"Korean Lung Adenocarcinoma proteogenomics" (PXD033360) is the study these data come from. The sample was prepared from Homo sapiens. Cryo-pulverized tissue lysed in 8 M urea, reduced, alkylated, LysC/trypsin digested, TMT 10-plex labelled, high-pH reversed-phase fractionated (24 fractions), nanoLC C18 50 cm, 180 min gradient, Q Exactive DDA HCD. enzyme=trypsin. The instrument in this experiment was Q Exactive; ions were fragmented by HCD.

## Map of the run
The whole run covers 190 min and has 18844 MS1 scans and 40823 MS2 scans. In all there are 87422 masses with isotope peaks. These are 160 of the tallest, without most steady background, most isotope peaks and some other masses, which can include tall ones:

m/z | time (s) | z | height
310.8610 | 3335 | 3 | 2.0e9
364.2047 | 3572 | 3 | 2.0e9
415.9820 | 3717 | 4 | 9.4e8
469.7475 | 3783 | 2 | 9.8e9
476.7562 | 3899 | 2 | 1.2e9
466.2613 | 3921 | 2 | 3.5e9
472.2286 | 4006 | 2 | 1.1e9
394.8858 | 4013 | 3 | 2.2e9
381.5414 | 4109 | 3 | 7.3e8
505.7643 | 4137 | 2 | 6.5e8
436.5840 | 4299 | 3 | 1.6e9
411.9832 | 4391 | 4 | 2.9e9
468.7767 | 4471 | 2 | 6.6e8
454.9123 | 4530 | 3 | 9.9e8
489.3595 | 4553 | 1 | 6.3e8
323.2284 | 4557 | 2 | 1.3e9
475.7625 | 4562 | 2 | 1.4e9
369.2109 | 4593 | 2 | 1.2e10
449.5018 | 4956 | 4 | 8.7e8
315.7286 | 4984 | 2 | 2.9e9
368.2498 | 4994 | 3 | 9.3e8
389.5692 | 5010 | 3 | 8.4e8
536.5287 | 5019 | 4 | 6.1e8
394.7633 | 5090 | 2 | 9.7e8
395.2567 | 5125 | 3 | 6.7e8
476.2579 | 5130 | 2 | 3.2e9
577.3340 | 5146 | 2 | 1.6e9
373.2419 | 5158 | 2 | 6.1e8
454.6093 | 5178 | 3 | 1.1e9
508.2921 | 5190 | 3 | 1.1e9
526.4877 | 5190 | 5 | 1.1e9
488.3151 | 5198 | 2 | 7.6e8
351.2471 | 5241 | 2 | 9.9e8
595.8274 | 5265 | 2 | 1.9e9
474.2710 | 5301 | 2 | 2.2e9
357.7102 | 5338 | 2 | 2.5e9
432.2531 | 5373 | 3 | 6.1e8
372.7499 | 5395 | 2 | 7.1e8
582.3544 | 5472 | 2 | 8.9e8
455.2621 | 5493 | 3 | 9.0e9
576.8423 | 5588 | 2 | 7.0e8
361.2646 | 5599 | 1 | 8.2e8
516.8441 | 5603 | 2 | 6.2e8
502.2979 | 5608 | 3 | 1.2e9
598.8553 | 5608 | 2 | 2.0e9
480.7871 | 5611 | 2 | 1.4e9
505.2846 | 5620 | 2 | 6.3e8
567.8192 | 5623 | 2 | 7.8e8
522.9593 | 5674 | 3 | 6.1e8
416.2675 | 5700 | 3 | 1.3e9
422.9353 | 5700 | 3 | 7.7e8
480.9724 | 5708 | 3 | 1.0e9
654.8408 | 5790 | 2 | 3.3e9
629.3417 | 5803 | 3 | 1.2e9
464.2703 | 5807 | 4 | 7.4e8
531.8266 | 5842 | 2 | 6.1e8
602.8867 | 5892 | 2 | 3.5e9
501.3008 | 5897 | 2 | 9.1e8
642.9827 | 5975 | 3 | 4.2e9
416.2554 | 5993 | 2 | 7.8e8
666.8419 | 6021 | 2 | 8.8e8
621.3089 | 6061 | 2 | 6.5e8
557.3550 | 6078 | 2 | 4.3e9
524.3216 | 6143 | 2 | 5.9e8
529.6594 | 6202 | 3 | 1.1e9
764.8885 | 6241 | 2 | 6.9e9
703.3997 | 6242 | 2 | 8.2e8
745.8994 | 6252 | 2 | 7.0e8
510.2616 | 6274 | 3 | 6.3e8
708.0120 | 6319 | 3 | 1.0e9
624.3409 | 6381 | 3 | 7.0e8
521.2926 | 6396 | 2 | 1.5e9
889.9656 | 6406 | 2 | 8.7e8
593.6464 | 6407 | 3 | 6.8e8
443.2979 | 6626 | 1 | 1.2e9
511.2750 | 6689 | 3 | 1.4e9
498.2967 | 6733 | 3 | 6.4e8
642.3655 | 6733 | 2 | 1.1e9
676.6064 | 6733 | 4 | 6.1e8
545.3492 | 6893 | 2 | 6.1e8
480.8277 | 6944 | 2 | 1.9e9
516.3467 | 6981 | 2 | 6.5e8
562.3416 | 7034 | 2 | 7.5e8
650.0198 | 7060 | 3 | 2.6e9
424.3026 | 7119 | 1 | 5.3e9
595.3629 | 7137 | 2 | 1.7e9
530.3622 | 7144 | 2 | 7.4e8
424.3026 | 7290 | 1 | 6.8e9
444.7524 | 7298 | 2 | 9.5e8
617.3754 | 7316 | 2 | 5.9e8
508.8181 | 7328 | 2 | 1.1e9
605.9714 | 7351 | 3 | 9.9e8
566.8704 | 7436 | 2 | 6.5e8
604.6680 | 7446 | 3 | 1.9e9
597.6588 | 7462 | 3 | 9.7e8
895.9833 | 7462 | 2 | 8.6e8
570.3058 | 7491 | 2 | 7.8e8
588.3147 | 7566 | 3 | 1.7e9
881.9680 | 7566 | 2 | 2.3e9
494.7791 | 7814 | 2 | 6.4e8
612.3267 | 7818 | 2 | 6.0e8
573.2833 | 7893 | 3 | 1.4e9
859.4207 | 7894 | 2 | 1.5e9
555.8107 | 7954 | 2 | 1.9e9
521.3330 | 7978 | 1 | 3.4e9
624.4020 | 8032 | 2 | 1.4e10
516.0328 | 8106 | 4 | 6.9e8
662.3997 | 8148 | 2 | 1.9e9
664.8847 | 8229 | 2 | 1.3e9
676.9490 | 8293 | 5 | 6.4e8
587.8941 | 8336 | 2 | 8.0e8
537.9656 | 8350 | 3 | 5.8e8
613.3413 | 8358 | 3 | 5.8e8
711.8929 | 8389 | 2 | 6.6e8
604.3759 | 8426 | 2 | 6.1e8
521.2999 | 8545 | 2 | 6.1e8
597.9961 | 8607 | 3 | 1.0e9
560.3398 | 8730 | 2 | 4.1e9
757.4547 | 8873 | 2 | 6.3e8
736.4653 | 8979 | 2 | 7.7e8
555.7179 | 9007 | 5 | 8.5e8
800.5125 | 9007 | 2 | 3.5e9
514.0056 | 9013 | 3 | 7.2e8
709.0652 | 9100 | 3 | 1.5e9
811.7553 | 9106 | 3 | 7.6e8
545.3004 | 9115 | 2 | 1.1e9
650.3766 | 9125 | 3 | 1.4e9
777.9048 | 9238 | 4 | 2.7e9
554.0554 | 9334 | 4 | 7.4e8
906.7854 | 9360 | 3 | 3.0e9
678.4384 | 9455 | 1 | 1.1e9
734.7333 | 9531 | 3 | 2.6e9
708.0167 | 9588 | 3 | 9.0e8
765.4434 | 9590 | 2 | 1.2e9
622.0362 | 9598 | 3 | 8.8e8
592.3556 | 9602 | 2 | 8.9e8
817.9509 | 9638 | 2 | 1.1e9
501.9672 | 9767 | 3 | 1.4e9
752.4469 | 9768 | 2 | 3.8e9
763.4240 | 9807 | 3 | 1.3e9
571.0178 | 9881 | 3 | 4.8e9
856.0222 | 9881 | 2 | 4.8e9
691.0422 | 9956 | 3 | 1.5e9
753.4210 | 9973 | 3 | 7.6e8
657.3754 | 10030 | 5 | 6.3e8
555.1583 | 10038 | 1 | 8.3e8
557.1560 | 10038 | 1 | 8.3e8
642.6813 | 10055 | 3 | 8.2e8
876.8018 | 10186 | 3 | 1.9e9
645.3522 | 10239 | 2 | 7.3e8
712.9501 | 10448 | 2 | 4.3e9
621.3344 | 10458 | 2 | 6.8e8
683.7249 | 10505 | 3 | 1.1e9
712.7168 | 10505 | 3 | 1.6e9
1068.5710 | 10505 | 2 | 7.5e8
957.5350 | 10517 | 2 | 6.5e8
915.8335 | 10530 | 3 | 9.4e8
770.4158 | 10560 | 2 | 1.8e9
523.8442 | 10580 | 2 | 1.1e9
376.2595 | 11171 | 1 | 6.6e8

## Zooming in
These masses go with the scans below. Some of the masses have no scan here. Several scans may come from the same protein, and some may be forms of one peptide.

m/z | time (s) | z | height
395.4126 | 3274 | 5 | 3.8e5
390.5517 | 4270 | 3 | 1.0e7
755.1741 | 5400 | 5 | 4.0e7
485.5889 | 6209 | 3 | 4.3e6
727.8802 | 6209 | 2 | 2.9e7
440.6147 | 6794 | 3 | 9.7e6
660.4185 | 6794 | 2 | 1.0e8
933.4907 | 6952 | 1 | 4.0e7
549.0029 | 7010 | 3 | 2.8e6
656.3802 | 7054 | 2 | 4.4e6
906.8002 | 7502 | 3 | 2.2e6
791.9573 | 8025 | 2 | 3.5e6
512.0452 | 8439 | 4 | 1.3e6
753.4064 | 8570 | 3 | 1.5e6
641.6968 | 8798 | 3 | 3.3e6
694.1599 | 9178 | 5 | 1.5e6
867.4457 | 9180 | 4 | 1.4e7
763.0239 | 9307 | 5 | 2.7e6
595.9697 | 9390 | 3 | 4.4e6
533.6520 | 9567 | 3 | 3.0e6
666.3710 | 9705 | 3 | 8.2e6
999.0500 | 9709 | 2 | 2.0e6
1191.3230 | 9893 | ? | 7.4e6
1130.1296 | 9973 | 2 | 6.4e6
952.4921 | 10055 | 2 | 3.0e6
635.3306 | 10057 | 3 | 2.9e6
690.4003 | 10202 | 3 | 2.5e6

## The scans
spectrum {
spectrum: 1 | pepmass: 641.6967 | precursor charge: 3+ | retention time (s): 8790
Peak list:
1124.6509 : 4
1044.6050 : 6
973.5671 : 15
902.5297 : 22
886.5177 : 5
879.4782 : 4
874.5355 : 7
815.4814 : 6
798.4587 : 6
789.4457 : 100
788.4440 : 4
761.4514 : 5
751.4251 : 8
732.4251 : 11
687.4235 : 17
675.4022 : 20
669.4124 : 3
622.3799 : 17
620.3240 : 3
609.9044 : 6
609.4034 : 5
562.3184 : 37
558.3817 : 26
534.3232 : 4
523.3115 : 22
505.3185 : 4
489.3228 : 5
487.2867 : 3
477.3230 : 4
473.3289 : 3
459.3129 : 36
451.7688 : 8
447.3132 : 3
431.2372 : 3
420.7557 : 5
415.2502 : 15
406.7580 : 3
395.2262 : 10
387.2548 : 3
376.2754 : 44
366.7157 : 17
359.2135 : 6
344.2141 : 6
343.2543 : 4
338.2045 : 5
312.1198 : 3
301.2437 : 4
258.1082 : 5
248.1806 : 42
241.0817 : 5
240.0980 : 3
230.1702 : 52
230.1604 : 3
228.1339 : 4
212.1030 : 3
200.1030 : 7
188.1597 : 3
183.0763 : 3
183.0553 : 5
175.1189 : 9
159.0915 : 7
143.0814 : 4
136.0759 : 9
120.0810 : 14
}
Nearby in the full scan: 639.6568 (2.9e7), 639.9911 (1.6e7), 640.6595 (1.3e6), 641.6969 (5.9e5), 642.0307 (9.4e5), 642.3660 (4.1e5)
Explained peaks: 789.4457: b6, 230.1702: cleaved tag, 376.2754: y1, 562.3184: b3, 459.3129: y2-64, 558.3817: y3-64, 523.3115: y2, 902.5297: b7, 675.4022: b4, 622.3799: y3, 687.4235: y4-64, 415.2502: b2, 973.5671: b8, 120.0810: imm F, 732.4251: b5, 751.4251: y4, 200.1030: AQ internal, 874.5355: a7, 1044.6050: b9, 815.4814: y5-64, 344.2141: b1, 886.5177: y6-64, 258.1082: QE internal, 761.4514: a6, 228.1339: IGG internal, 534.3232: a3, 143.0814: AA internal, 879.4782: y5, 387.2548: a2, 431.2372: y5-18^2, 240.0980: QE-18 internal
Putative peptide: (tmt)-NAFIGGLAAQEVM(ox)K(tmt) (prob. 0.99)
Protein: Ubiquitin-like modifier-activating enzyme 1 (UBA1, P22314)

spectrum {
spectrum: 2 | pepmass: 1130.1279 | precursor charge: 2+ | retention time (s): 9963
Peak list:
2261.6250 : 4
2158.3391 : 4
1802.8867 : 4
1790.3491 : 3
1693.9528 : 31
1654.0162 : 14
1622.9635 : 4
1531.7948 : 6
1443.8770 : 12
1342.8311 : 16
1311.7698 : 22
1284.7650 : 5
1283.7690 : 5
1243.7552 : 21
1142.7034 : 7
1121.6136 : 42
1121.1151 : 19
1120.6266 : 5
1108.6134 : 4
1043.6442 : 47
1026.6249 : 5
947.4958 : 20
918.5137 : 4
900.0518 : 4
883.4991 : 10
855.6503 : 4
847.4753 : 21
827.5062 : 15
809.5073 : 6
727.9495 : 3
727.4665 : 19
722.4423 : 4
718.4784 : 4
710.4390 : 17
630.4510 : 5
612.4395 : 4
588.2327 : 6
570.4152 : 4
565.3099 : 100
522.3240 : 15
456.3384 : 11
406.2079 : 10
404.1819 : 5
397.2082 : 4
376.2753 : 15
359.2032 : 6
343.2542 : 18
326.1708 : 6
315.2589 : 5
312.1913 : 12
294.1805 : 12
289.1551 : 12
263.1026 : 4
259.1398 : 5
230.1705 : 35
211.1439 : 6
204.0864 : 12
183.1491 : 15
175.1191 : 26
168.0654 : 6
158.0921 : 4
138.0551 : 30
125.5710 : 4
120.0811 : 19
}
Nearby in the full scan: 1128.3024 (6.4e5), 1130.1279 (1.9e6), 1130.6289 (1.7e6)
Explained peaks: 565.3099: y5, 1121.6136: p-17^2 13C, 230.1705: cleaved tag, 1693.9528: b13, 175.1191: y1, 1311.7698: b9, 847.4753: b13^2, 947.4958: y9, 120.0811: imm F, 1121.1151: p-17^2, 727.4665: b4, 343.2542: b1, 710.4390: b4-17, 183.1491: PI-28 internal, 456.3384: b2, 406.2079: y3-17, 326.1708: PID internal, 1531.7948: y14, 211.1439: PI internal, 809.5073: b5-17, 259.1398: y2-17, 1120.6266: p-18^2, 315.2589: a1, 1284.7650: a9 13C, 1283.7690: a9, 612.4395: b3, 158.0921: y1-17, 918.5137: b15^2, 397.2082: IEGP internal
Putative peptide: (tmt)-LIRDVWGIEGPIDAAFTR isolated at M+1 (prob. 0.90)
Protein: Vitronectin (VTN, P04004)

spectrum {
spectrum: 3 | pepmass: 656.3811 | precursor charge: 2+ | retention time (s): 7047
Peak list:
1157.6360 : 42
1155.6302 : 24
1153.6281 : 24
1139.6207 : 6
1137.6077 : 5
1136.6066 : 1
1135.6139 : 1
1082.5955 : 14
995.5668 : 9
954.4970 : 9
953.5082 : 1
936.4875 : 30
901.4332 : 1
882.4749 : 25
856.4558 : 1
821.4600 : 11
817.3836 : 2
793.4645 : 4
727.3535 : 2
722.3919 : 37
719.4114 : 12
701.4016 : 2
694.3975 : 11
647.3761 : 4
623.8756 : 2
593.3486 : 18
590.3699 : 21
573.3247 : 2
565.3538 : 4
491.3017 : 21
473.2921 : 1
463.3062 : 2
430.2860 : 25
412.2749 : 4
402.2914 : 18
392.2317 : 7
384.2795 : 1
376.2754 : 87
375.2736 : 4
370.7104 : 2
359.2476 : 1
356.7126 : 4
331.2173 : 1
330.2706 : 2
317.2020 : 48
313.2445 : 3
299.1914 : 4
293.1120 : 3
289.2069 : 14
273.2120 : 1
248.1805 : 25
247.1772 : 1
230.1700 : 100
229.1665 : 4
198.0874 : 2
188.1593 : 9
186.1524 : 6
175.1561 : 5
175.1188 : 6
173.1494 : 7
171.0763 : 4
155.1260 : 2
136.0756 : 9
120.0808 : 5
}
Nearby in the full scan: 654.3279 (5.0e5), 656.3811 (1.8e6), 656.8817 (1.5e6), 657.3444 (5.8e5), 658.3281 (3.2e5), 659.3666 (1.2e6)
Explained peaks: 230.1700: cleaved tag, 376.2754: y1, 317.2020: b1, 722.3919: b4, 936.4875: b6, 430.2860: b2, 882.4749: y5, 590.3699: y3, 491.3017: y2, 593.3486: b3, 402.2914: a2, 289.2069: a1, 719.4114: y4, 821.4600: b5, 694.3975: a4, 136.0756: imm Y, 995.5668: y6, 565.3538: a3, 793.4645: a5, 647.3761: p-18^2, 412.2749: b2-18, 293.1120: YE internal, 701.4016: y4-18, 473.2921: y2-18, 359.2476: y1-17
Putative peptide: (tmt)-SIYEVDK(tmt) (prob. 0.99)
Protein: Actin-related protein 2/3 complex subunit 1A (ARPC1A, Q92747)

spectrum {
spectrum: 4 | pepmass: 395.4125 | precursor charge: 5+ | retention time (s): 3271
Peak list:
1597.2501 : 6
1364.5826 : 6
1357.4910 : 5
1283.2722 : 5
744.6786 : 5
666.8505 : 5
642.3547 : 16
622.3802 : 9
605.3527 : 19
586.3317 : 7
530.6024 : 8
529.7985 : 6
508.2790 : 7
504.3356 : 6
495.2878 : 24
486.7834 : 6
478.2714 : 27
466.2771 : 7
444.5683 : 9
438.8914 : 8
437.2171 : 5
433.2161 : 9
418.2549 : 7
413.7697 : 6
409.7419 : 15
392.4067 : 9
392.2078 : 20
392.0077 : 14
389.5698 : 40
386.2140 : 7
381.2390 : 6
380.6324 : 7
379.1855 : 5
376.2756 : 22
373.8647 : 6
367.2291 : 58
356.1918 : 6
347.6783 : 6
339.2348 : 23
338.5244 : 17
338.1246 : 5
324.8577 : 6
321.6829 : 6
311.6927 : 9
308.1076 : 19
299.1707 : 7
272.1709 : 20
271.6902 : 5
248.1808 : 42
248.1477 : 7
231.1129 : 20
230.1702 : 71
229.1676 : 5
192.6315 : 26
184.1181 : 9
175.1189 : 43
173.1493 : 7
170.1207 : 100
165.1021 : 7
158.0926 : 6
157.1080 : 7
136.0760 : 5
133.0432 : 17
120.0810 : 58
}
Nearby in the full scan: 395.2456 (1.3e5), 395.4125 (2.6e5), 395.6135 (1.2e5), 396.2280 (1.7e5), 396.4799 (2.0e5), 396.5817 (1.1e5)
Explained peaks: 230.1702: cleaved tag, 367.2291: b1, 120.0810: imm F, 175.1189: y1, 478.2714: y8-17^2, 495.2878: b2, 339.2348: a1, 392.2078: p-17^5 13C, 272.1709: y2, 308.1076: FC(cam) internal, 605.3527: y5-17, 133.0432: imm C(cam), 642.3547: b3, 409.7419: y7-17^2, 392.0077: p-17^5, 392.4067: p-17^5 13C2, 444.5683: y11^3, 184.1181: b1^2, 311.6927: y5^2, 622.3802: y5, 418.2549: y7^2, 586.3317: y10^2, 248.1477: b2^2, 157.1080: y1-18, 158.0926: y1-17, 321.6829: b3^2, 324.8577: y8^3, 486.7834: y8^2, 437.2171: b5^2
Putative peptide: (tmt)-HQFC(cam)AQHGRPPRPR (prob. 0.99)
Protein: Ubiquitin-like modifier-activating enzyme 1 (UBA1, P22314)

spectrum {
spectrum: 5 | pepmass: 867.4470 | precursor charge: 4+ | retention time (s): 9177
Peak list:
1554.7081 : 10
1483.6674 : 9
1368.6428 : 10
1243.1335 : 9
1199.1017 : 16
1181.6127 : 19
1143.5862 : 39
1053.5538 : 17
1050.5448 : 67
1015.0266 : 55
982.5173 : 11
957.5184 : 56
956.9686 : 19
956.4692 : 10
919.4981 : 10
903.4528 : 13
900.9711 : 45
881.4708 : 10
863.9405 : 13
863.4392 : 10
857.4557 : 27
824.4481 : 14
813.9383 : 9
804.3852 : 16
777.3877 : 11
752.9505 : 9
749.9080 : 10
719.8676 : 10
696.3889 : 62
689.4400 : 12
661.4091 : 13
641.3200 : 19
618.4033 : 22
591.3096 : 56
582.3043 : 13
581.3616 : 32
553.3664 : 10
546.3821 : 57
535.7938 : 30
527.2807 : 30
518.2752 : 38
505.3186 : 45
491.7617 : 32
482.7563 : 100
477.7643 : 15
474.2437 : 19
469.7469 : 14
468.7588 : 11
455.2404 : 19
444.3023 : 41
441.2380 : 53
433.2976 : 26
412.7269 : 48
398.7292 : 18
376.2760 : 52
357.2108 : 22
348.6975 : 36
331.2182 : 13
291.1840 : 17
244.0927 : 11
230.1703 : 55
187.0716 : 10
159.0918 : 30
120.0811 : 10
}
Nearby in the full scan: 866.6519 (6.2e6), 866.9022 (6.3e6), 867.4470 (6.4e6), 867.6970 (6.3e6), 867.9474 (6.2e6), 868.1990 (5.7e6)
Explained peaks: 482.7563: b7-18^2, 1050.5448: y16^2, 696.3889: b4, 546.3821: y3, 957.5184: y14^2, 591.3096: b9^2, 230.1703: cleaved tag, 1015.0266: y15^2, 441.2380: b6^2, 376.2760: y1, 412.7269: b5^2, 900.9711: y13^2, 444.3023: b2, 1143.5862: y17^2, 518.2752: b8-18^2, 348.6975: b4^2, 491.7617: b7^2, 581.3616: b3, 527.2807: b8^2, 159.0918: imm W, 857.4557: y12^2, 433.2976: y2, 1181.6127: b9, 1053.5538: b8, 291.1840: b3^2, 1199.1017: y18-17^2, 824.4481: b5, 661.4091: y4, 331.2182: b1, 582.3043: b9-18^2, 244.0927: DQ internal, 982.5173: b7, 777.3877: b12^2, 187.0716: AD internal, 719.8676: b11^2, 919.4981: y6, 881.4708: b6, 120.0811: imm F, 553.3664: a3, 749.9080: y10^2, 1243.1335: y19^2, 813.9383: y11^2
Putative peptide: (tmt)-TLHDQGTAQWADLSSQFYLREEDIGK(tmt) (prob. 0.99)
Protein: Ubiquitin-like modifier-activating enzyme 1 (UBA1, P22314)

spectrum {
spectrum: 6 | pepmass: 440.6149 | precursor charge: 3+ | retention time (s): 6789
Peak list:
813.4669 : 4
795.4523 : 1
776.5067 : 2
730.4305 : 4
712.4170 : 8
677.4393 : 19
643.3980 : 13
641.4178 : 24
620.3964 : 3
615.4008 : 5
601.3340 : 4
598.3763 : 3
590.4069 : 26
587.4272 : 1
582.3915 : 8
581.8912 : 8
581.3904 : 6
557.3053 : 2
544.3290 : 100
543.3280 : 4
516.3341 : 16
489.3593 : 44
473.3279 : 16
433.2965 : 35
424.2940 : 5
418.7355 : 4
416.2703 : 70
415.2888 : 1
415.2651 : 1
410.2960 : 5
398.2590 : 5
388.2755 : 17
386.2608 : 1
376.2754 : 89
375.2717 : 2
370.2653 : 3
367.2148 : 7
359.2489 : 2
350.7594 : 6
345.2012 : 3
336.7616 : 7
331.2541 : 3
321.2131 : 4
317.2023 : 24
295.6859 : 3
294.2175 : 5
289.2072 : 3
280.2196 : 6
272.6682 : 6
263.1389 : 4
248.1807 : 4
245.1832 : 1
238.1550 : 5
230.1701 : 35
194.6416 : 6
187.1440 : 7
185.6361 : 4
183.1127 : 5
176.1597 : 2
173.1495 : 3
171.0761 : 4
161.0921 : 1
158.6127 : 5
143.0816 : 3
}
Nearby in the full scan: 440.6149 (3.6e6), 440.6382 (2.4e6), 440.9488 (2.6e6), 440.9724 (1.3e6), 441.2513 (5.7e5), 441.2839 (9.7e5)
Explained peaks: 544.3290: b3, 376.2754: y1, 416.2703: b2, 489.3593: y2, 230.1701: cleaved tag, 590.4069: y3, 317.2023: b1, 677.4393: y4, 388.2755: a2, 516.3341: a3, 643.3980: b4, 712.4170: b5-18, 615.4008: a4, 398.2590: b2-18, 730.4305: b5, 813.4669: b6-18, 289.2072: a1, 776.5067: y5, 359.2489: y1-17, 245.1832: y2^2
Putative peptide: (tmt)-SVQVSTLK(tmt) (prob. 0.99)
Protein: Actin-related protein 2/3 complex subunit 1A (ARPC1A, Q92747)

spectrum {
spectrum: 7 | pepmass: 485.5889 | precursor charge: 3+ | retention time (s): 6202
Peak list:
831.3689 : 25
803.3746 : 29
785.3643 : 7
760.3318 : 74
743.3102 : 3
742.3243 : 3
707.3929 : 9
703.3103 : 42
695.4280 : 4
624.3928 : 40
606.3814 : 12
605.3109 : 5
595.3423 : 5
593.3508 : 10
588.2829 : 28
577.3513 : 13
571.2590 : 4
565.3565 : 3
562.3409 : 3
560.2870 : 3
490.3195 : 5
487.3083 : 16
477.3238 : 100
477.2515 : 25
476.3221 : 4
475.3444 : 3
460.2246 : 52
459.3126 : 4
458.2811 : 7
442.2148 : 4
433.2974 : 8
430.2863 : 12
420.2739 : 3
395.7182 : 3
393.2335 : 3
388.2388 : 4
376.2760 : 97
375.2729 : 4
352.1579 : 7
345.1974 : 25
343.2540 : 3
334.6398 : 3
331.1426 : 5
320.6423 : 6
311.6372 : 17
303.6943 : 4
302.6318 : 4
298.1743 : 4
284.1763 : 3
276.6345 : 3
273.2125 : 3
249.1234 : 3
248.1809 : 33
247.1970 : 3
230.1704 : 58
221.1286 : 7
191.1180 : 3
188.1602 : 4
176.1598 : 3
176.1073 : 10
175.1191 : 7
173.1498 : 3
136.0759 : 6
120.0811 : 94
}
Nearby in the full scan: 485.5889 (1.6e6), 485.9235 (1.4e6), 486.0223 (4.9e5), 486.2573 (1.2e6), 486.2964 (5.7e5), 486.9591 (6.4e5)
Explained peaks: 477.3238: y2, 376.2760: y1, 120.0811: imm F, 760.3318: b5, 230.1704: cleaved tag, 460.2246: b2, 703.3103: b4, 624.3928: y3, 803.3746: a6, 588.2829: b3, 831.3689: b6, 345.1974: b1, 606.3814: y3-18, 221.1286: FT-28 internal, 459.3126: y2-18, 571.2590: b3-17, 303.6943: y3-18^2, 442.2148: b2-18, 695.4280: y4, 743.3102: b5-17, 560.2870: a3, 249.1234: FT internal, 742.3243: b5-18
Putative peptide: (tmt)-DDQDGAFTK(tmt) (prob. 0.99)
Protein: Bleomycin hydrolase (BLMH, Q13867)

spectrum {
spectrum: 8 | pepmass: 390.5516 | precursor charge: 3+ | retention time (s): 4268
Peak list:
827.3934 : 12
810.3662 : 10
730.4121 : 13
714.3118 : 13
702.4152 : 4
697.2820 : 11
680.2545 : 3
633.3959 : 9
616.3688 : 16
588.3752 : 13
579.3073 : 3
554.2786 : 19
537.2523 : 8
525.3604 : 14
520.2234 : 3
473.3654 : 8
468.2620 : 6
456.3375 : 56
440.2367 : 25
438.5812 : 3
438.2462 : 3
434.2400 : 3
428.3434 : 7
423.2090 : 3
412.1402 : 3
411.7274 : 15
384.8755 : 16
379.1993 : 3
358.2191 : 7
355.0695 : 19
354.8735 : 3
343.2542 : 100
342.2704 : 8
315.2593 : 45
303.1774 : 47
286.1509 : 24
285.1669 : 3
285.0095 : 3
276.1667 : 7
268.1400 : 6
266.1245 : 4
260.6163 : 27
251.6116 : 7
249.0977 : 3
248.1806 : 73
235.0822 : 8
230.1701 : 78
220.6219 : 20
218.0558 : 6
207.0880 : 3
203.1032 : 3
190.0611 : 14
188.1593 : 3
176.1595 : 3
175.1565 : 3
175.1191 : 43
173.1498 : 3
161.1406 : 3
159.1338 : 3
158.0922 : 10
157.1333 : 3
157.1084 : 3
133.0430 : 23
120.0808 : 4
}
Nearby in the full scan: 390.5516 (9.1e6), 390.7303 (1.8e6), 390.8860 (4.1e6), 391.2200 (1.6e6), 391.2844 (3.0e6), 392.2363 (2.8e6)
Explained peaks: 343.2542: b1, 230.1701: cleaved tag, 456.3375: b2, 303.1774: y2, 315.2593: a1, 175.1191: y1, 440.2367: y3, 286.1509: y2-17, 133.0430: imm C(cam), 220.6219: y3^2, 554.2786: y4, 616.3688: b3, 384.8755: p-17^3, 588.3752: a3, 730.4121: b4, 714.3118: y5, 827.3934: y6, 697.2820: y5-17, 158.0922: y1-17, 810.3662: y6-17, 537.2523: y4-17, 428.3434: a2, 266.1245: HQ internal, 702.4152: a4, 423.2090: y3-17, 412.1402: C(cam)NH internal, 434.2400: b5^2, 157.1084: y1-18, 285.1669: y2-18
Putative peptide: (tmt)-ILC(cam)NHQR (prob. 0.99)
Protein: DNA topoisomerase 1 (TOP1, P11387) (or a close relative)

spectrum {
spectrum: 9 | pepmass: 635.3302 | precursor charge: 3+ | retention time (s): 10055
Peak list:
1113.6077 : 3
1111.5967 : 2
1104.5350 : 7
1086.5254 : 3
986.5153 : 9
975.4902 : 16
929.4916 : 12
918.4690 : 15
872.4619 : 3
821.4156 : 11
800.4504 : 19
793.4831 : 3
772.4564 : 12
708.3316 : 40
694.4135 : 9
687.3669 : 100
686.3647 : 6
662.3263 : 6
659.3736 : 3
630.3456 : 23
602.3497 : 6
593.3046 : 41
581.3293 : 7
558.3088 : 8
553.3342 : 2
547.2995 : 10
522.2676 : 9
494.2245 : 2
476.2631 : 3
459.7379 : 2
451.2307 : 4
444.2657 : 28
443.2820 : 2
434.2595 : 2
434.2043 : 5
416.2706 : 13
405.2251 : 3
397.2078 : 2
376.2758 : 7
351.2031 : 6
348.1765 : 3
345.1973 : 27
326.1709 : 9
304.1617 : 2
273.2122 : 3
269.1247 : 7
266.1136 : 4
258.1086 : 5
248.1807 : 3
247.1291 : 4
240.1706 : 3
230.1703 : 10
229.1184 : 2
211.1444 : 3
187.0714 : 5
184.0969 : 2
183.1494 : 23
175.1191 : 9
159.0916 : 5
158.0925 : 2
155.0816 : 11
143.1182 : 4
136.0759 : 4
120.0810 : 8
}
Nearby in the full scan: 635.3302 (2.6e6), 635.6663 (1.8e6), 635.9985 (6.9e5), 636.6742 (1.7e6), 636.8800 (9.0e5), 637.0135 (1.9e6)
Explained peaks: 687.3669: b4, 593.3046: y5, 708.3316: y6, 444.2657: b2, 345.1973: b1, 630.3456: b3, 183.1494: PI-28 internal, 800.4504: b5, 975.4902: y9, 918.4690: y8, 416.2706: a2, 929.4916: b6, 772.4564: a5, 155.0816: GP internal, 821.4156: y7, 230.1703: cleaved tag, 986.5153: b7, 522.2676: y4, 175.1191: y1, 326.1709: PID internal, 120.0810: imm F, 1104.5350: y10, 602.3497: a3, 258.1086: DAA internal, 159.0916: imm W, 187.0714: EG internal, 434.2043: y3-17, 451.2307: y3, 1086.5254: y10-18, 211.1444: PI internal, 659.3736: a4, 397.2078: IEGP internal, 158.0925: y1-17, 229.1184: ID internal, 304.1617: y2, 459.7379: y8^2
Putative peptide: (tmt)-DVWGIEGPIDAAFT(fo)R (prob. 0.90)
Protein: Vitronectin (VTN, P04004)

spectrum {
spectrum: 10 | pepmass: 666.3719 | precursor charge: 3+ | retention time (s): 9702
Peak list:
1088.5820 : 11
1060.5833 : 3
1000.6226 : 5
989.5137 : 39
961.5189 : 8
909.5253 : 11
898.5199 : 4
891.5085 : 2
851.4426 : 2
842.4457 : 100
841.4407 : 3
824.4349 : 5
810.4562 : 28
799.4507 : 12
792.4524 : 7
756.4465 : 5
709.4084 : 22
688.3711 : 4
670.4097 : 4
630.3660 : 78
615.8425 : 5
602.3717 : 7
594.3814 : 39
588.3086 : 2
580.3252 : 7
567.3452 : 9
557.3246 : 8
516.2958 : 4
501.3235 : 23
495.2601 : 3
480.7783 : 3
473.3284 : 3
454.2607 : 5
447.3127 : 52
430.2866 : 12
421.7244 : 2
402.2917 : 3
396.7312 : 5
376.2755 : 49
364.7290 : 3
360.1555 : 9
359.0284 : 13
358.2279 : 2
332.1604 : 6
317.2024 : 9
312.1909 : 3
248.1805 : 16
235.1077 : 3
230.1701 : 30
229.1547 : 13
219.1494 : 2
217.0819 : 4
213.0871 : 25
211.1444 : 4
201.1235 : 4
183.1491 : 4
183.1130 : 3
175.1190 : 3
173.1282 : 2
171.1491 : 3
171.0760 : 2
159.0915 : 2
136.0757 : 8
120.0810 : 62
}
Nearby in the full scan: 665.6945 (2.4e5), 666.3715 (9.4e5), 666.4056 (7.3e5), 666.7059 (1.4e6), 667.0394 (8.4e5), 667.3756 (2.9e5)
Explained peaks: 842.4457: b6, 630.3660: b4, 120.0810: imm F, 447.3127: y2, 376.2755: y1, 594.3814: y3, 989.5137: b7, 230.1701: cleaved tag, 810.4562: y5, 213.0871: PD internal, 501.3235: b3, 709.4084: y4, 430.2866: b2, 909.5253: y6, 1088.5820: b8, 360.1555: PDF internal, 317.2024: b1, 961.5189: a7, 602.3717: a4, 792.4524: y5-18, 824.4349: b6-18, 201.1235: VT internal, 217.0819: TD internal, 473.3284: a3, 183.1130: VT-18 internal, 402.2917: a2, 1060.5833: a8, 891.5085: y6-18, 173.1282: VT-28 internal
Putative peptide: (tmt)-SLAEPDFVVTDFAK(tmt) (prob. 0.99)
Protein: Ubiquitin-like modifier-activating enzyme 1 (UBA1, P22314)

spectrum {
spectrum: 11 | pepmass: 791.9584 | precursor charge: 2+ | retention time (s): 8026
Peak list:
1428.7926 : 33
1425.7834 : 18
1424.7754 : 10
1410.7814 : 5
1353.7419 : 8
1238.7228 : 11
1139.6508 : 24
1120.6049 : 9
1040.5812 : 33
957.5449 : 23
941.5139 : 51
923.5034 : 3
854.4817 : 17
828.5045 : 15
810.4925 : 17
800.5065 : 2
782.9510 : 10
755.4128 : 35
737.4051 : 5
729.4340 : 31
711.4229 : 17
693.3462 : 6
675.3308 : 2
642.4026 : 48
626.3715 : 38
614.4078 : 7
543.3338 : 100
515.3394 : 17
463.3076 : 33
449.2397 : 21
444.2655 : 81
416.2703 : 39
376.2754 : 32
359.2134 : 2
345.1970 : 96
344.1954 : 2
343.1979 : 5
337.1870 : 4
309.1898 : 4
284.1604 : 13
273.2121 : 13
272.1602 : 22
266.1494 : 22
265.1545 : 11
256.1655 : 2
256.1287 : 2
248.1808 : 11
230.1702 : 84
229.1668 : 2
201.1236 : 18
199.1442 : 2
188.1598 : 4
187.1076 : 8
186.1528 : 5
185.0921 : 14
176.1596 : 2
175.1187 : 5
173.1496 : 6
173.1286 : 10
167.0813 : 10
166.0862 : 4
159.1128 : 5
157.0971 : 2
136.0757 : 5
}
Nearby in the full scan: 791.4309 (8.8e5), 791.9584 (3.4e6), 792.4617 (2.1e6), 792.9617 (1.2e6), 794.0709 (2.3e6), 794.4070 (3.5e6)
Explained peaks: 543.3338: b3, 345.1970: b1, 230.1702: cleaved tag, 444.2655: b2, 941.5139: y6, 642.4026: b4, 416.2703: a2, 626.3715: y3, 755.4128: y4, 1040.5812: y7, 463.3076: y2, 376.2754: y1, 729.4340: b5, 1139.6508: y8, 957.5449: b7, 711.4229: b5-18, 515.3394: a3, 810.4925: b6-18, 854.4817: y5, 828.5045: b6, 1238.7228: y9, 782.9510: p-18^2, 1120.6049: b8, 187.1076: VS internal, 614.4078: a4, 159.1128: VS-28 internal, 737.4051: y4-18, 136.0757: imm Y, 923.5034: y6-18, 800.5065: a6, 199.1442: VV internal
Putative peptide: (tmt)-DVVVSVEYSK(tmt) (prob. 0.99)
Protein: Solute carrier family 12 member 2 (SLC12A2, P55011)

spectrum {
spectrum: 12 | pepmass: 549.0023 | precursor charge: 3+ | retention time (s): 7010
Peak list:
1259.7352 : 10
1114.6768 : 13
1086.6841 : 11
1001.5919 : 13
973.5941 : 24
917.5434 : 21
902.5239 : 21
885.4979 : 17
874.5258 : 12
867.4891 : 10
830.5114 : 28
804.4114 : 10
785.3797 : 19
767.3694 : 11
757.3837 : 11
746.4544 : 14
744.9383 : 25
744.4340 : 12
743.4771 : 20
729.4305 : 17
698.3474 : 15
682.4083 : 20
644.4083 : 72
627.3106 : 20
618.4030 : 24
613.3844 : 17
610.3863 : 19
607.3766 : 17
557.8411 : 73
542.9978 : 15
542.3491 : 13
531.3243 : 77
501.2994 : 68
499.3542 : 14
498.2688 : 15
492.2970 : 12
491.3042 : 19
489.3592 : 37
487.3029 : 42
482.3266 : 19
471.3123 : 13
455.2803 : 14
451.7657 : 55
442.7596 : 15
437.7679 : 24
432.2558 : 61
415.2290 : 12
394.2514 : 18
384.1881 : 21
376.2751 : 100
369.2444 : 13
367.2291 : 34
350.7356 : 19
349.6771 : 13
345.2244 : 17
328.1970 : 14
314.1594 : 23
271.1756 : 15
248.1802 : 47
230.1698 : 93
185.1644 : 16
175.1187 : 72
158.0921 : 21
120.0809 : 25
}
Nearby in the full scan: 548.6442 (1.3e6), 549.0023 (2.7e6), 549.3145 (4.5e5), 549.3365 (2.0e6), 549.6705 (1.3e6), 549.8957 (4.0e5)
Explained peaks: 230.1698: cleaved tag, 531.3243: y5, 557.8411: b8^2, 644.4083: y6, 175.1187: y1, 501.2994: b7^2, 432.2558: y4, 451.7657: b6^2, 830.5114: y8, 973.5941: a7, 902.5239: b6, 158.0921: y1-17, 917.5434: y9, 743.4771: y7, 482.3266: b2-17, 610.3863: b3-17, 607.3766: b9^2, 345.2244: y3, 885.4979: b6-17, 542.9978: p-18^3, 271.1756: y2-17, 442.7596: b6-18^2, 328.1970: y3-17, 499.3542: b2, 1114.6768: b8, 1001.5919: b7, 492.2970: b7-18^2, 415.2290: y4-17, 874.5258: a6, 1086.6841: a8, 1259.7352: y12
Putative peptide: (tmt)-RLQTSSVLVSGLR (prob. 0.99)
Protein: Ubiquitin-like modifier-activating enzyme 1 (UBA1, P22314)
Probably mixed in: (tmt)-HMEASLQELK(tmt) (3+), giving 376.2751: y1, 489.3592: y2, 498.2688: b2, 618.4030: y3, 627.3106: b3, 698.3474: b4, 785.3797: b5

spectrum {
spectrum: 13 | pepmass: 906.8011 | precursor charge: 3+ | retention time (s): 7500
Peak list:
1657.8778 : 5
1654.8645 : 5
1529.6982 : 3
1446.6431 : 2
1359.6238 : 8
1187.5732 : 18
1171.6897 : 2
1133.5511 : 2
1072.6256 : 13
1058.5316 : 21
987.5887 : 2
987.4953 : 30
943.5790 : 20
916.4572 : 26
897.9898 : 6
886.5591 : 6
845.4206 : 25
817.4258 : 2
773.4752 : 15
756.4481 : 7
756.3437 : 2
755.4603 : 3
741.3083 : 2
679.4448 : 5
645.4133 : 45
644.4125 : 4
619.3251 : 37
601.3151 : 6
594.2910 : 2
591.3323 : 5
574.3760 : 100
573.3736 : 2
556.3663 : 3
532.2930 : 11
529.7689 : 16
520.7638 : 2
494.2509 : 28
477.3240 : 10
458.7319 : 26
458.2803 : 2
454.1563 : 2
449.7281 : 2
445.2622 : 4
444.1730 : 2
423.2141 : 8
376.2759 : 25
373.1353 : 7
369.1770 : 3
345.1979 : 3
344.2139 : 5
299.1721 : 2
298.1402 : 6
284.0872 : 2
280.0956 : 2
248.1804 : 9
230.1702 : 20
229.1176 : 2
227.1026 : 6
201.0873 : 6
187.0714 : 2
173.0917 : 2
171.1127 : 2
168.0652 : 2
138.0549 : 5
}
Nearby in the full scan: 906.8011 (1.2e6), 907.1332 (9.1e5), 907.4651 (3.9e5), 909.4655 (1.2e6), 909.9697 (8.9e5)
Explained peaks: 574.3760: y3, 645.4133: y4, 619.3251: b4, 987.4953: b8, 916.4572: b7, 376.2759: y1, 845.4206: b6, 1058.5316: b9, 230.1702: cleaved tag, 943.5790: y7, 1187.5732: b10, 773.4752: y5, 1072.6256: y8, 532.2930: b3, 477.3240: y2, 1359.6238: b12, 373.1353: AEGD internal, 756.4481: y5-17, 601.3151: b4-18, 227.1026: PE internal, 201.0873: EA internal, 298.1402: PEA internal, 886.5591: y6, 344.2139: b1, 591.3323: a4, 445.2622: b2, 369.1770: PEAA internal, 1529.6982: b14-18, 755.4603: y5-18, 556.3663: y3-18, 1171.6897: y9, 1446.6431: b13, 299.1721: GLQ internal, 229.1176: VE internal, 173.0917: EA-28 internal, 817.4258: a6, 187.0714: EG internal, 171.1127: GL internal
Putative peptide: (tmt)-NTSSPEAAAEGDSTVEGLQAPTK(tmt) (prob. 0.99)
Protein: WD repeat- and FYVE domain-containing protein 4 (WDFY4, Q6ZS81)

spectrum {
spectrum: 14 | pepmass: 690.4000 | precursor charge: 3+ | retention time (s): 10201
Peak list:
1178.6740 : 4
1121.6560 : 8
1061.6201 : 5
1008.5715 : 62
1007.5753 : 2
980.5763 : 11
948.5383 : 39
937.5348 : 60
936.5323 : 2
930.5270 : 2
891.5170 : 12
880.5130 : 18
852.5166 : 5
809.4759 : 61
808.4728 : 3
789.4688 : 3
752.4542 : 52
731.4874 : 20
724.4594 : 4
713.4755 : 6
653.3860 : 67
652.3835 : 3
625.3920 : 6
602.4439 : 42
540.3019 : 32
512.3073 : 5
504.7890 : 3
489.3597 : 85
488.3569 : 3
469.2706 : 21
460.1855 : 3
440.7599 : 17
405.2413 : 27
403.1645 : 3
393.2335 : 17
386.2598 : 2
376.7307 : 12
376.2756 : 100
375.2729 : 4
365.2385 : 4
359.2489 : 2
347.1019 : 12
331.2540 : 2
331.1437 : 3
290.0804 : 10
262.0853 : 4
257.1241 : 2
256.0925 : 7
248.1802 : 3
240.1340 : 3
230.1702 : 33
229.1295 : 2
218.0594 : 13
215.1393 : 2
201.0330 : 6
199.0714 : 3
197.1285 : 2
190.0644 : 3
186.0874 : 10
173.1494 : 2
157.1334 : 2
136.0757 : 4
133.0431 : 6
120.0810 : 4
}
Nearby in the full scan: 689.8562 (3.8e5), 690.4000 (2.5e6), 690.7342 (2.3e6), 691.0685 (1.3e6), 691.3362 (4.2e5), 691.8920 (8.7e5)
Explained peaks: 376.2756: y1, 489.3597: y2, 653.3860: b3, 1008.5715: b8, 809.4759: b5, 937.5348: b7, 752.4542: b4, 602.4439: y3, 948.5383: y6, 230.1702: cleaved tag, 540.3019: b2, 731.4874: y4, 880.5130: b6, 393.2335: b1, 218.0594: GC(cam) internal, 891.5170: y5, 347.1019: GC(cam)E internal, 980.5763: a8, 290.0804: C(cam)E internal, 186.0874: GAG internal, 1121.6560: b9, 133.0431: imm C(cam), 625.3920: a3, 713.4755: y4-18, 852.5166: a6, 512.3073: a2, 1061.6201: y7, 365.2385: a1, 262.0853: C(cam)E-28 internal, 1178.6740: b10, 724.4594: a4, 120.0810: imm F, 136.0757: imm Y, 460.1855: IGC(cam)E internal, 403.1645: C(cam)EL internal, 331.1437: IGC(cam) internal, 190.0644: GC(cam)-28 internal, 930.5270: y6-18, 257.1241: GAGA internal, 359.2489: y1-17
Putative peptide: (tmt)-YFLVGAGAIGC(cam)ELLK(tmt) (prob. 0.99)
Protein: Ubiquitin-like modifier-activating enzyme 1 (UBA1, P22314)

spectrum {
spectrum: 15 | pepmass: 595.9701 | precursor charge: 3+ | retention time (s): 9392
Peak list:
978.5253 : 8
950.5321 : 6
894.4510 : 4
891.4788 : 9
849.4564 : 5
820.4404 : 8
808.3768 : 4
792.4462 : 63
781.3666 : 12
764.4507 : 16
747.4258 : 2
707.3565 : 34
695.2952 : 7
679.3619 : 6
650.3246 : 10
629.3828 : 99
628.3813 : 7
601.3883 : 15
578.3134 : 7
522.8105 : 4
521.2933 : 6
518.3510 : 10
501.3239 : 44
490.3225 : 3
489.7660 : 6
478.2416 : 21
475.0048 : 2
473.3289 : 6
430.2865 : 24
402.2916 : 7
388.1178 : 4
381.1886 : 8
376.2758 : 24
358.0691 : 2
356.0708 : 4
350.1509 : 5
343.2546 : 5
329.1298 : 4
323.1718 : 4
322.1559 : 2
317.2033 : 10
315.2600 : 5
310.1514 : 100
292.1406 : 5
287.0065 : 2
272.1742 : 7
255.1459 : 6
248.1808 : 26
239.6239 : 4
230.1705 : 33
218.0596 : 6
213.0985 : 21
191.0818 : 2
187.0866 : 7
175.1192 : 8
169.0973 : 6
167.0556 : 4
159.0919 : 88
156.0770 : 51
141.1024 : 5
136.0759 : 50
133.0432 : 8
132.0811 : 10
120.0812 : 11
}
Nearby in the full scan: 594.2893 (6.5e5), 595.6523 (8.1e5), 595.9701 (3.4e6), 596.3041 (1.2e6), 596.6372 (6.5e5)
Explained peaks: 310.1514: y3, 629.3828: b4, 159.0919: imm W, 792.4462: b5, 156.0770: y1, 136.0759: imm Y, 501.3239: b3, 230.1705: cleaved tag, 430.2865: b2, 478.2416: y5, 213.0985: y2, 764.4507: a5, 601.3883: a4, 317.2033: b1, 381.1886: y4, 978.5253: b6, 133.0432: imm C(cam), 695.2952: y7, 402.2916: a2, 169.0973: PA internal, 473.3289: a3, 218.0596: GC(cam) internal, 950.5321: a6, 292.1406: y3-18, 350.1509: YW internal, 141.1024: PA-28 internal, 808.3768: y8, 329.1298: C(cam)PA internal, 323.1718: PAPG internal, 239.6239: y5^2, 322.1559: YW-28 internal
Putative peptide: (tmt)-SIAQYWLGC(cam)PAPGH (prob. 0.99)
Protein: Vitronectin (VTN, P04004)

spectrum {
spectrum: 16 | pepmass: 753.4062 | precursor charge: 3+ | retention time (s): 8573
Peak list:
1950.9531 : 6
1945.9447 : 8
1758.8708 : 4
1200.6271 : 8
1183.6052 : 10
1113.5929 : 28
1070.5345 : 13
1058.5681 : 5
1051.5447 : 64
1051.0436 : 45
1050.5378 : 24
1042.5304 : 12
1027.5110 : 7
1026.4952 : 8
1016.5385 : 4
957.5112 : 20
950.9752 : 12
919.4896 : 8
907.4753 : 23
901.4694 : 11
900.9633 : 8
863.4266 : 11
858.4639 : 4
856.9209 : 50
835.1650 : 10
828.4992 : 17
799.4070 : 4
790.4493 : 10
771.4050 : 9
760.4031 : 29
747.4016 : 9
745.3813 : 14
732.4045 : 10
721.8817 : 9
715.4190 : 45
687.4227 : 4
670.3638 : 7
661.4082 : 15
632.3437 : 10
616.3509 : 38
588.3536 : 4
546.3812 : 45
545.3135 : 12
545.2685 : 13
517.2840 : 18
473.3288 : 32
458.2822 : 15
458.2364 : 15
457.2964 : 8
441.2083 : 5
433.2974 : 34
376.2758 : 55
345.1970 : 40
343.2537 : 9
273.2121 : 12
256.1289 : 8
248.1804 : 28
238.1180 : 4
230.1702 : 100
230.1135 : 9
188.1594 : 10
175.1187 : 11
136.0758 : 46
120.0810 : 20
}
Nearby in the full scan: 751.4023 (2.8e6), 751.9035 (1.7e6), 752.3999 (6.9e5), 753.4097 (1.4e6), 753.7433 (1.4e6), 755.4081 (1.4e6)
Relative to scan 5, this peptide measures about 1208.56 Da lighter. Shared peaks include scan 5's y1, y2, y3, y4, y6, y13^2 and y14^2.
Explained peaks: 230.1702: cleaved tag, 376.2758: y1, 856.9209: b12^2, 136.0758: imm Y, 546.3812: y3, 345.1970: b1, 433.2974: y2, 760.4031: b5, 907.4753: b6, 120.0810: imm F, 957.5112: y14^2, 458.2822: b2, 661.4082: y4, 1070.5345: b7, 545.3135: b3, 901.4694: y13^2 13C, 732.4045: a5, 632.3437: b4, 790.4493: y5, 747.4016: p-18^3, 919.4896: y6, 900.9633: y13^2, 670.3638: b9^2, 1058.5681: y7-17, 799.4070: b11^2
Putative peptide: (tmt)-DLSSQFYLREEDIGK(tmt) (prob. 0.99)
Protein: Ubiquitin-like modifier-activating enzyme 1 (UBA1, P22314)

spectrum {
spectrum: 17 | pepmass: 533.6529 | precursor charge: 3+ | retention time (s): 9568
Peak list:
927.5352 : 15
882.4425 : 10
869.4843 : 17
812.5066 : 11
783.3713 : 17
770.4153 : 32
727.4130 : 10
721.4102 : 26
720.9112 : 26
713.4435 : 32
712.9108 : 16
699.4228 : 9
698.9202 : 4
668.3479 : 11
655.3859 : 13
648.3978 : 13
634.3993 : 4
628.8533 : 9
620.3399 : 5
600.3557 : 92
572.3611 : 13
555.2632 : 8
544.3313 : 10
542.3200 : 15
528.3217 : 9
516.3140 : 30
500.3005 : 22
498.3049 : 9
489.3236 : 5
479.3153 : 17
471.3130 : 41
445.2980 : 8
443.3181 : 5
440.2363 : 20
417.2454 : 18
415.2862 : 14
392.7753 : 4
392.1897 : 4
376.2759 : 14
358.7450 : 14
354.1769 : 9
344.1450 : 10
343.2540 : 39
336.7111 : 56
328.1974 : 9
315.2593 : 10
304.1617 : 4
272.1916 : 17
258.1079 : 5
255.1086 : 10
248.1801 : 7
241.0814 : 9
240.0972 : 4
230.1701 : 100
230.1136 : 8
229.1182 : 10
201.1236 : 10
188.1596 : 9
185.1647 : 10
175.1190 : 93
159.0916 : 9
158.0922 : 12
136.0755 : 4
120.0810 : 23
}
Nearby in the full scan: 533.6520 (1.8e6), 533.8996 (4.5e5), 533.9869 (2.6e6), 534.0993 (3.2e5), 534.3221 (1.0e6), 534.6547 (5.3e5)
Explained peaks: 230.1701: cleaved tag, 175.1190: y1, 600.3557: b3, 336.7111: y5^2, 471.3130: b2, 343.2540: b1, 713.4435: b4, 770.4153: y6-17, 516.3140: y4, 500.3005: y8^2, 417.2454: y3, 869.4843: y7-17, 927.5352: b6, 542.3200: b7^2, 572.3611: a3, 648.3978: b9^2, 655.3859: y5-17, 158.0922: y1-17, 812.5066: b5, 315.2593: a1, 628.8533: y10^2, 498.3049: y4-18, 328.1974: y5-17^2, 230.1136: QE-28 internal, 258.1079: QE internal, 620.3399: y10-17^2, 443.3181: a2, 240.0972: QE-18 internal, 304.1617: y2
Putative peptide: (tmt)-LQELVDRVLER (prob. 0.99)
Protein: Activating signal cointegrator 1 complex subunit 1 (ASCC1, Q8N9N2)

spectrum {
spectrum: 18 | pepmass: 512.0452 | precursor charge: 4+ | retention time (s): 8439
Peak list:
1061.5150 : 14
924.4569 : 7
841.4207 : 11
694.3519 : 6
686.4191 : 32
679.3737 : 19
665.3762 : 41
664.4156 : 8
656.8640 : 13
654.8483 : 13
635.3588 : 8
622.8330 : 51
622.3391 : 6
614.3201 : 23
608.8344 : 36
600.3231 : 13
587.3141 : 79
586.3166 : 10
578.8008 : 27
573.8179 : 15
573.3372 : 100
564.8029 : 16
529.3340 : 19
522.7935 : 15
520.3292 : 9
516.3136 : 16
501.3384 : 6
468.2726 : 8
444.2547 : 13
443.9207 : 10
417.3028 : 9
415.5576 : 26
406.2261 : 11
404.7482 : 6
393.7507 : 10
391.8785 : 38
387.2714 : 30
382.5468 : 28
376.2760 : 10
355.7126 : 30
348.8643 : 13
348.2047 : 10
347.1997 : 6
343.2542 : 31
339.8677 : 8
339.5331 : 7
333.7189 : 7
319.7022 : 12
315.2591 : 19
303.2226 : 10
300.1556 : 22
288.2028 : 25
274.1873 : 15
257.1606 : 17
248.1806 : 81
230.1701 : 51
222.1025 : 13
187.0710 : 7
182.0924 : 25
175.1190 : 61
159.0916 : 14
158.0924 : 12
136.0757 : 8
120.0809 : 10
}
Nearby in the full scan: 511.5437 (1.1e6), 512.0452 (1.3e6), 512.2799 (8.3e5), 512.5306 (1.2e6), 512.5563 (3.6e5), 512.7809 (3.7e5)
Explained peaks: 573.3372: y5, 587.3141: b7^2, 175.1190: y1, 622.8330: b8^2, 230.1701: cleaved tag, 391.8785: b7^3, 686.4191: y6, 387.2714: y3, 578.8008: b7-17^2, 415.5576: b8^3, 614.3201: b8-17^2, 300.1556: LGE internal, 679.3737: b9^2, 257.1606: y2-17, 516.3136: y4, 522.7935: b6^2, 274.1873: y2, 348.8643: b6^3, 158.0924: y1-17, 393.7507: b4^2, 120.0809: imm F, 187.0710: GE internal
Putative peptide: (tmt)-FRPREEEALLGEIVR isolated at M+2 (prob. 0.99)
Protein: Ras-interacting protein 1 (RASIP1, Q5U651)

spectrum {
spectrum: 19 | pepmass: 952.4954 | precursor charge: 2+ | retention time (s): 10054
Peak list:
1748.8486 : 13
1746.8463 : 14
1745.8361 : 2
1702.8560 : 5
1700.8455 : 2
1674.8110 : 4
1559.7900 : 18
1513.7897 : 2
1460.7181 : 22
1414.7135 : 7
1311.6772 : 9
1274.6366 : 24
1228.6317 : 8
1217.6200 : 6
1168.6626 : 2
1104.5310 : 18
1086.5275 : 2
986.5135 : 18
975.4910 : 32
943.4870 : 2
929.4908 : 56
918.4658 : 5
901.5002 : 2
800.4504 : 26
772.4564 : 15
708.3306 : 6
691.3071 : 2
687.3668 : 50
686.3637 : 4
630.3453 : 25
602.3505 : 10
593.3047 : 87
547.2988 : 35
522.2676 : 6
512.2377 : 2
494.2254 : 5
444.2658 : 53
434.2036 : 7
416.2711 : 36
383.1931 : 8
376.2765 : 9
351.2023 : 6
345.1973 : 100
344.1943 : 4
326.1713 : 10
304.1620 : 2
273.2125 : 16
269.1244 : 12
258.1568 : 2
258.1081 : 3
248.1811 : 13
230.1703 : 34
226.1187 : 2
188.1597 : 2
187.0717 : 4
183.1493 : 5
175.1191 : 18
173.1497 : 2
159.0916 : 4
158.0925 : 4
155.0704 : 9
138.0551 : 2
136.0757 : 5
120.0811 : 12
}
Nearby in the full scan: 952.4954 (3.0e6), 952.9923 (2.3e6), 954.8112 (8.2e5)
The same neutral mass as scan 9, in a different charge state and at about the same time. Recurring here: scan 9's y1, y2, y4, y5, y6, y8, y9 and y10.
Explained peaks: 345.1973: b1, 593.3047: y5, 929.4908: b6, 444.2658: b2, 687.3668: b4, 416.2711: a2, 230.1703: cleaved tag, 975.4910: y9, 800.4504: b5, 630.3453: b3, 1274.6366: y12, 1460.7181: y13, 986.5135: b7, 1559.7900: y14, 1104.5310: y10, 175.1191: y1, 772.4564: a5, 120.0811: imm F, 326.1713: PID internal, 602.3505: a3, 1311.6772: b10, 383.1931: GPID internal, 434.2036: y3-17, 1217.6200: y11, 522.2676: y4, 708.3306: y6, 918.4658: y8, 159.0916: imm W, 187.0717: EG internal, 158.0925: y1-17, 258.1081: DAA internal, 901.5002: a6, 943.4870: p-18^2, 304.1620: y2, 1086.5275: y10-18, 691.3071: y6-17
Putative peptide: (tmt)-DVWGIEGPIDAAFT(fo)R (prob. 0.90)
Protein: Vitronectin (VTN, P04004)

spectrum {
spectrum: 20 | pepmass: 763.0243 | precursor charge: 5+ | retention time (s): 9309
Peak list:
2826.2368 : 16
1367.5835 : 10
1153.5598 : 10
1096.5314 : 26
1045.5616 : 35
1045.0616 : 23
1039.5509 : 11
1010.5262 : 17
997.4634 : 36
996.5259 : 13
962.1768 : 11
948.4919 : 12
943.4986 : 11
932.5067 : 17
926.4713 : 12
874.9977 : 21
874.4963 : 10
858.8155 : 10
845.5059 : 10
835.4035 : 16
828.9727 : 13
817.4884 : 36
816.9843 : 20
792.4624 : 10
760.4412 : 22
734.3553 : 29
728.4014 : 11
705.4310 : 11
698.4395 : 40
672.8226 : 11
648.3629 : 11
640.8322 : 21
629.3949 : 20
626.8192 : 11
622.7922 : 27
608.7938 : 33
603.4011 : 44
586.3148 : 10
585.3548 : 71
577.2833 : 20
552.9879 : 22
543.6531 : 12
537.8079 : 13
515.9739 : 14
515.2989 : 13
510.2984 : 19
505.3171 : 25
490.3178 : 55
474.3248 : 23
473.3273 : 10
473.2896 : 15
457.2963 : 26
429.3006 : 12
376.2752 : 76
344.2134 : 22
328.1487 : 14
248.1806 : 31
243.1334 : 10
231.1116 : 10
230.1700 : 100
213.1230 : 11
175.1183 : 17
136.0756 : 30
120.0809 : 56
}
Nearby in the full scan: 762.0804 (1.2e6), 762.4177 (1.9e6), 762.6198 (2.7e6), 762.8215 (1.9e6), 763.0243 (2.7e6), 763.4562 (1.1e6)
Explained peaks: 230.1700: cleaved tag, 376.2752: y1, 585.3548: b3, 120.0809: imm F, 490.3178: y2, 603.4011: y3, 698.4395: b4, 817.4884: y12^2 13C, 1045.5616: y16^2 13C, 457.2963: b2, 1045.0616: y16^2, 344.2134: b1, 760.4412: y11^2, 874.9977: y13^2 13C, 816.9843: y12^2, 629.3949: y9^2, 473.2896: y2-17, 996.5259: y15^2, 429.3006: a2, 858.8155: y18^3, 845.5059: b5, 874.4963: y13^2
Putative peptide: (tmt)-NLQLFM(ox)ENK(tmt)QPEDDLFDRLNTGILNK(tmt) isolated at M+2 (prob. 0.80); (tmt)-NLQLFM(ox)EN(deam)K(tmt)QPEDDLFDRLNTGILNK(tmt) isolated at M+1 (prob. 0.05)
Protein: DNA topoisomerase 1 (TOP1, P11387)

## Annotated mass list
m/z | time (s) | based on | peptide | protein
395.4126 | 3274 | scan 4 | (tmt)-HQFC(cam)AQHGRPPRPR | UBA1
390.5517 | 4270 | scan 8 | (tmt)-ILC(cam)NHQR | TOP1 (or a close relative)
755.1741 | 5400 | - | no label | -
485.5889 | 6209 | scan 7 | (tmt)-DDQDGAFTK(tmt) | BLMH
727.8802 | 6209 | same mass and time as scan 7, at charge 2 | (tmt)-DDQDGAFTK(tmt) | BLMH
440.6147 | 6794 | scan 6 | (tmt)-SVQVSTLK(tmt) | ARPC1A
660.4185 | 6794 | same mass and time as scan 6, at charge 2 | (tmt)-SVQVSTLK(tmt) | ARPC1A
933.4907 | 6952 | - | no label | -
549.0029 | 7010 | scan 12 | (tmt)-RLQTSSVLVSGLR | UBA1
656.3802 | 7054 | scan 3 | (tmt)-SIYEVDK(tmt) | ARPC1A
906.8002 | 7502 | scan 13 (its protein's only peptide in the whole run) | (tmt)-NTSSPEAAAEGDSTVEGLQAPTK(tmt) | WDFY4 (rests on one peptide)
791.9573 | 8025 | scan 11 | (tmt)-DVVVSVEYSK(tmt) | SLC12A2
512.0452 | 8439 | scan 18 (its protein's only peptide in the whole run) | (tmt)-FRPREEEALLGEIVR isolated at M+2 | RASIP1 (rests on one peptide)
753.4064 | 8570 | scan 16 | (tmt)-DLSSQFYLREEDIGK(tmt) | UBA1
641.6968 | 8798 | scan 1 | (tmt)-NAFIGGLAAQEVM(ox)K(tmt) | UBA1
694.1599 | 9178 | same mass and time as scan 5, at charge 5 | (tmt)-TLHDQGTAQWADLSSQFYLREEDIGK(tmt) | UBA1
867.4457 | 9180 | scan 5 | (tmt)-TLHDQGTAQWADLSSQFYLREEDIGK(tmt) | UBA1
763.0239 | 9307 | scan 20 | (tmt)-NLQLFM(ox)ENK(tmt)QPEDDLFDRLNTGILNK(tmt) isolated at M+2 (uncertain) | TOP1
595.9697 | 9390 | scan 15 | (tmt)-SIAQYWLGC(cam)PAPGH | VTN
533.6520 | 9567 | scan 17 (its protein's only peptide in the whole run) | (tmt)-LQELVDRVLER | ASCC1 (rests on one peptide)
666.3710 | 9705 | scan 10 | (tmt)-SLAEPDFVVTDFAK(tmt) | UBA1
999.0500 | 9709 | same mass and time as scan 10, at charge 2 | (tmt)-SLAEPDFVVTDFAK(tmt) | UBA1
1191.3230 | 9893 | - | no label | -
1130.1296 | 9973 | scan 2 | (tmt)-LIRDVWGIEGPIDAAFTR isolated at M+1 | VTN
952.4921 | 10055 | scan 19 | (tmt)-DVWGIEGPIDAAFT(fo)R | VTN
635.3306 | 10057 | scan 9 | (tmt)-DVWGIEGPIDAAFT(fo)R | VTN
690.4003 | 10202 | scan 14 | (tmt)-YFLVGAGAIGC(cam)ELLK(tmt) | UBA1

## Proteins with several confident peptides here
- Scans 1, 4, 5, 10, 12, 14 and 16: 7 peptides of Ubiquitin-like modifier-activating enzyme 1 (UBA1, P22314). These scans cover residues 69-81, 100-125, 309-322, 337-350, 398-411 and 471-485 of its 1058 residues.
- Scans 2, 9, 15 and 19: 3 peptides of Vitronectin (VTN, P04004). These scans cover residues 195-212 and 464-477 of its 478 residues.
- Scans 3 and 6: 2 peptides of Actin-related protein 2/3 complex subunit 1A (ARPC1A, Q92747). These scans cover residues 236-243 and 331-337 of its 370 residues.
- Scans 8 and 20: 2 peptides of DNA topoisomerase 1 (TOP1, P11387). These scans cover residues 550-575 and 628-634 of its 765 residues. 1 of the peptides could also come from a close relative.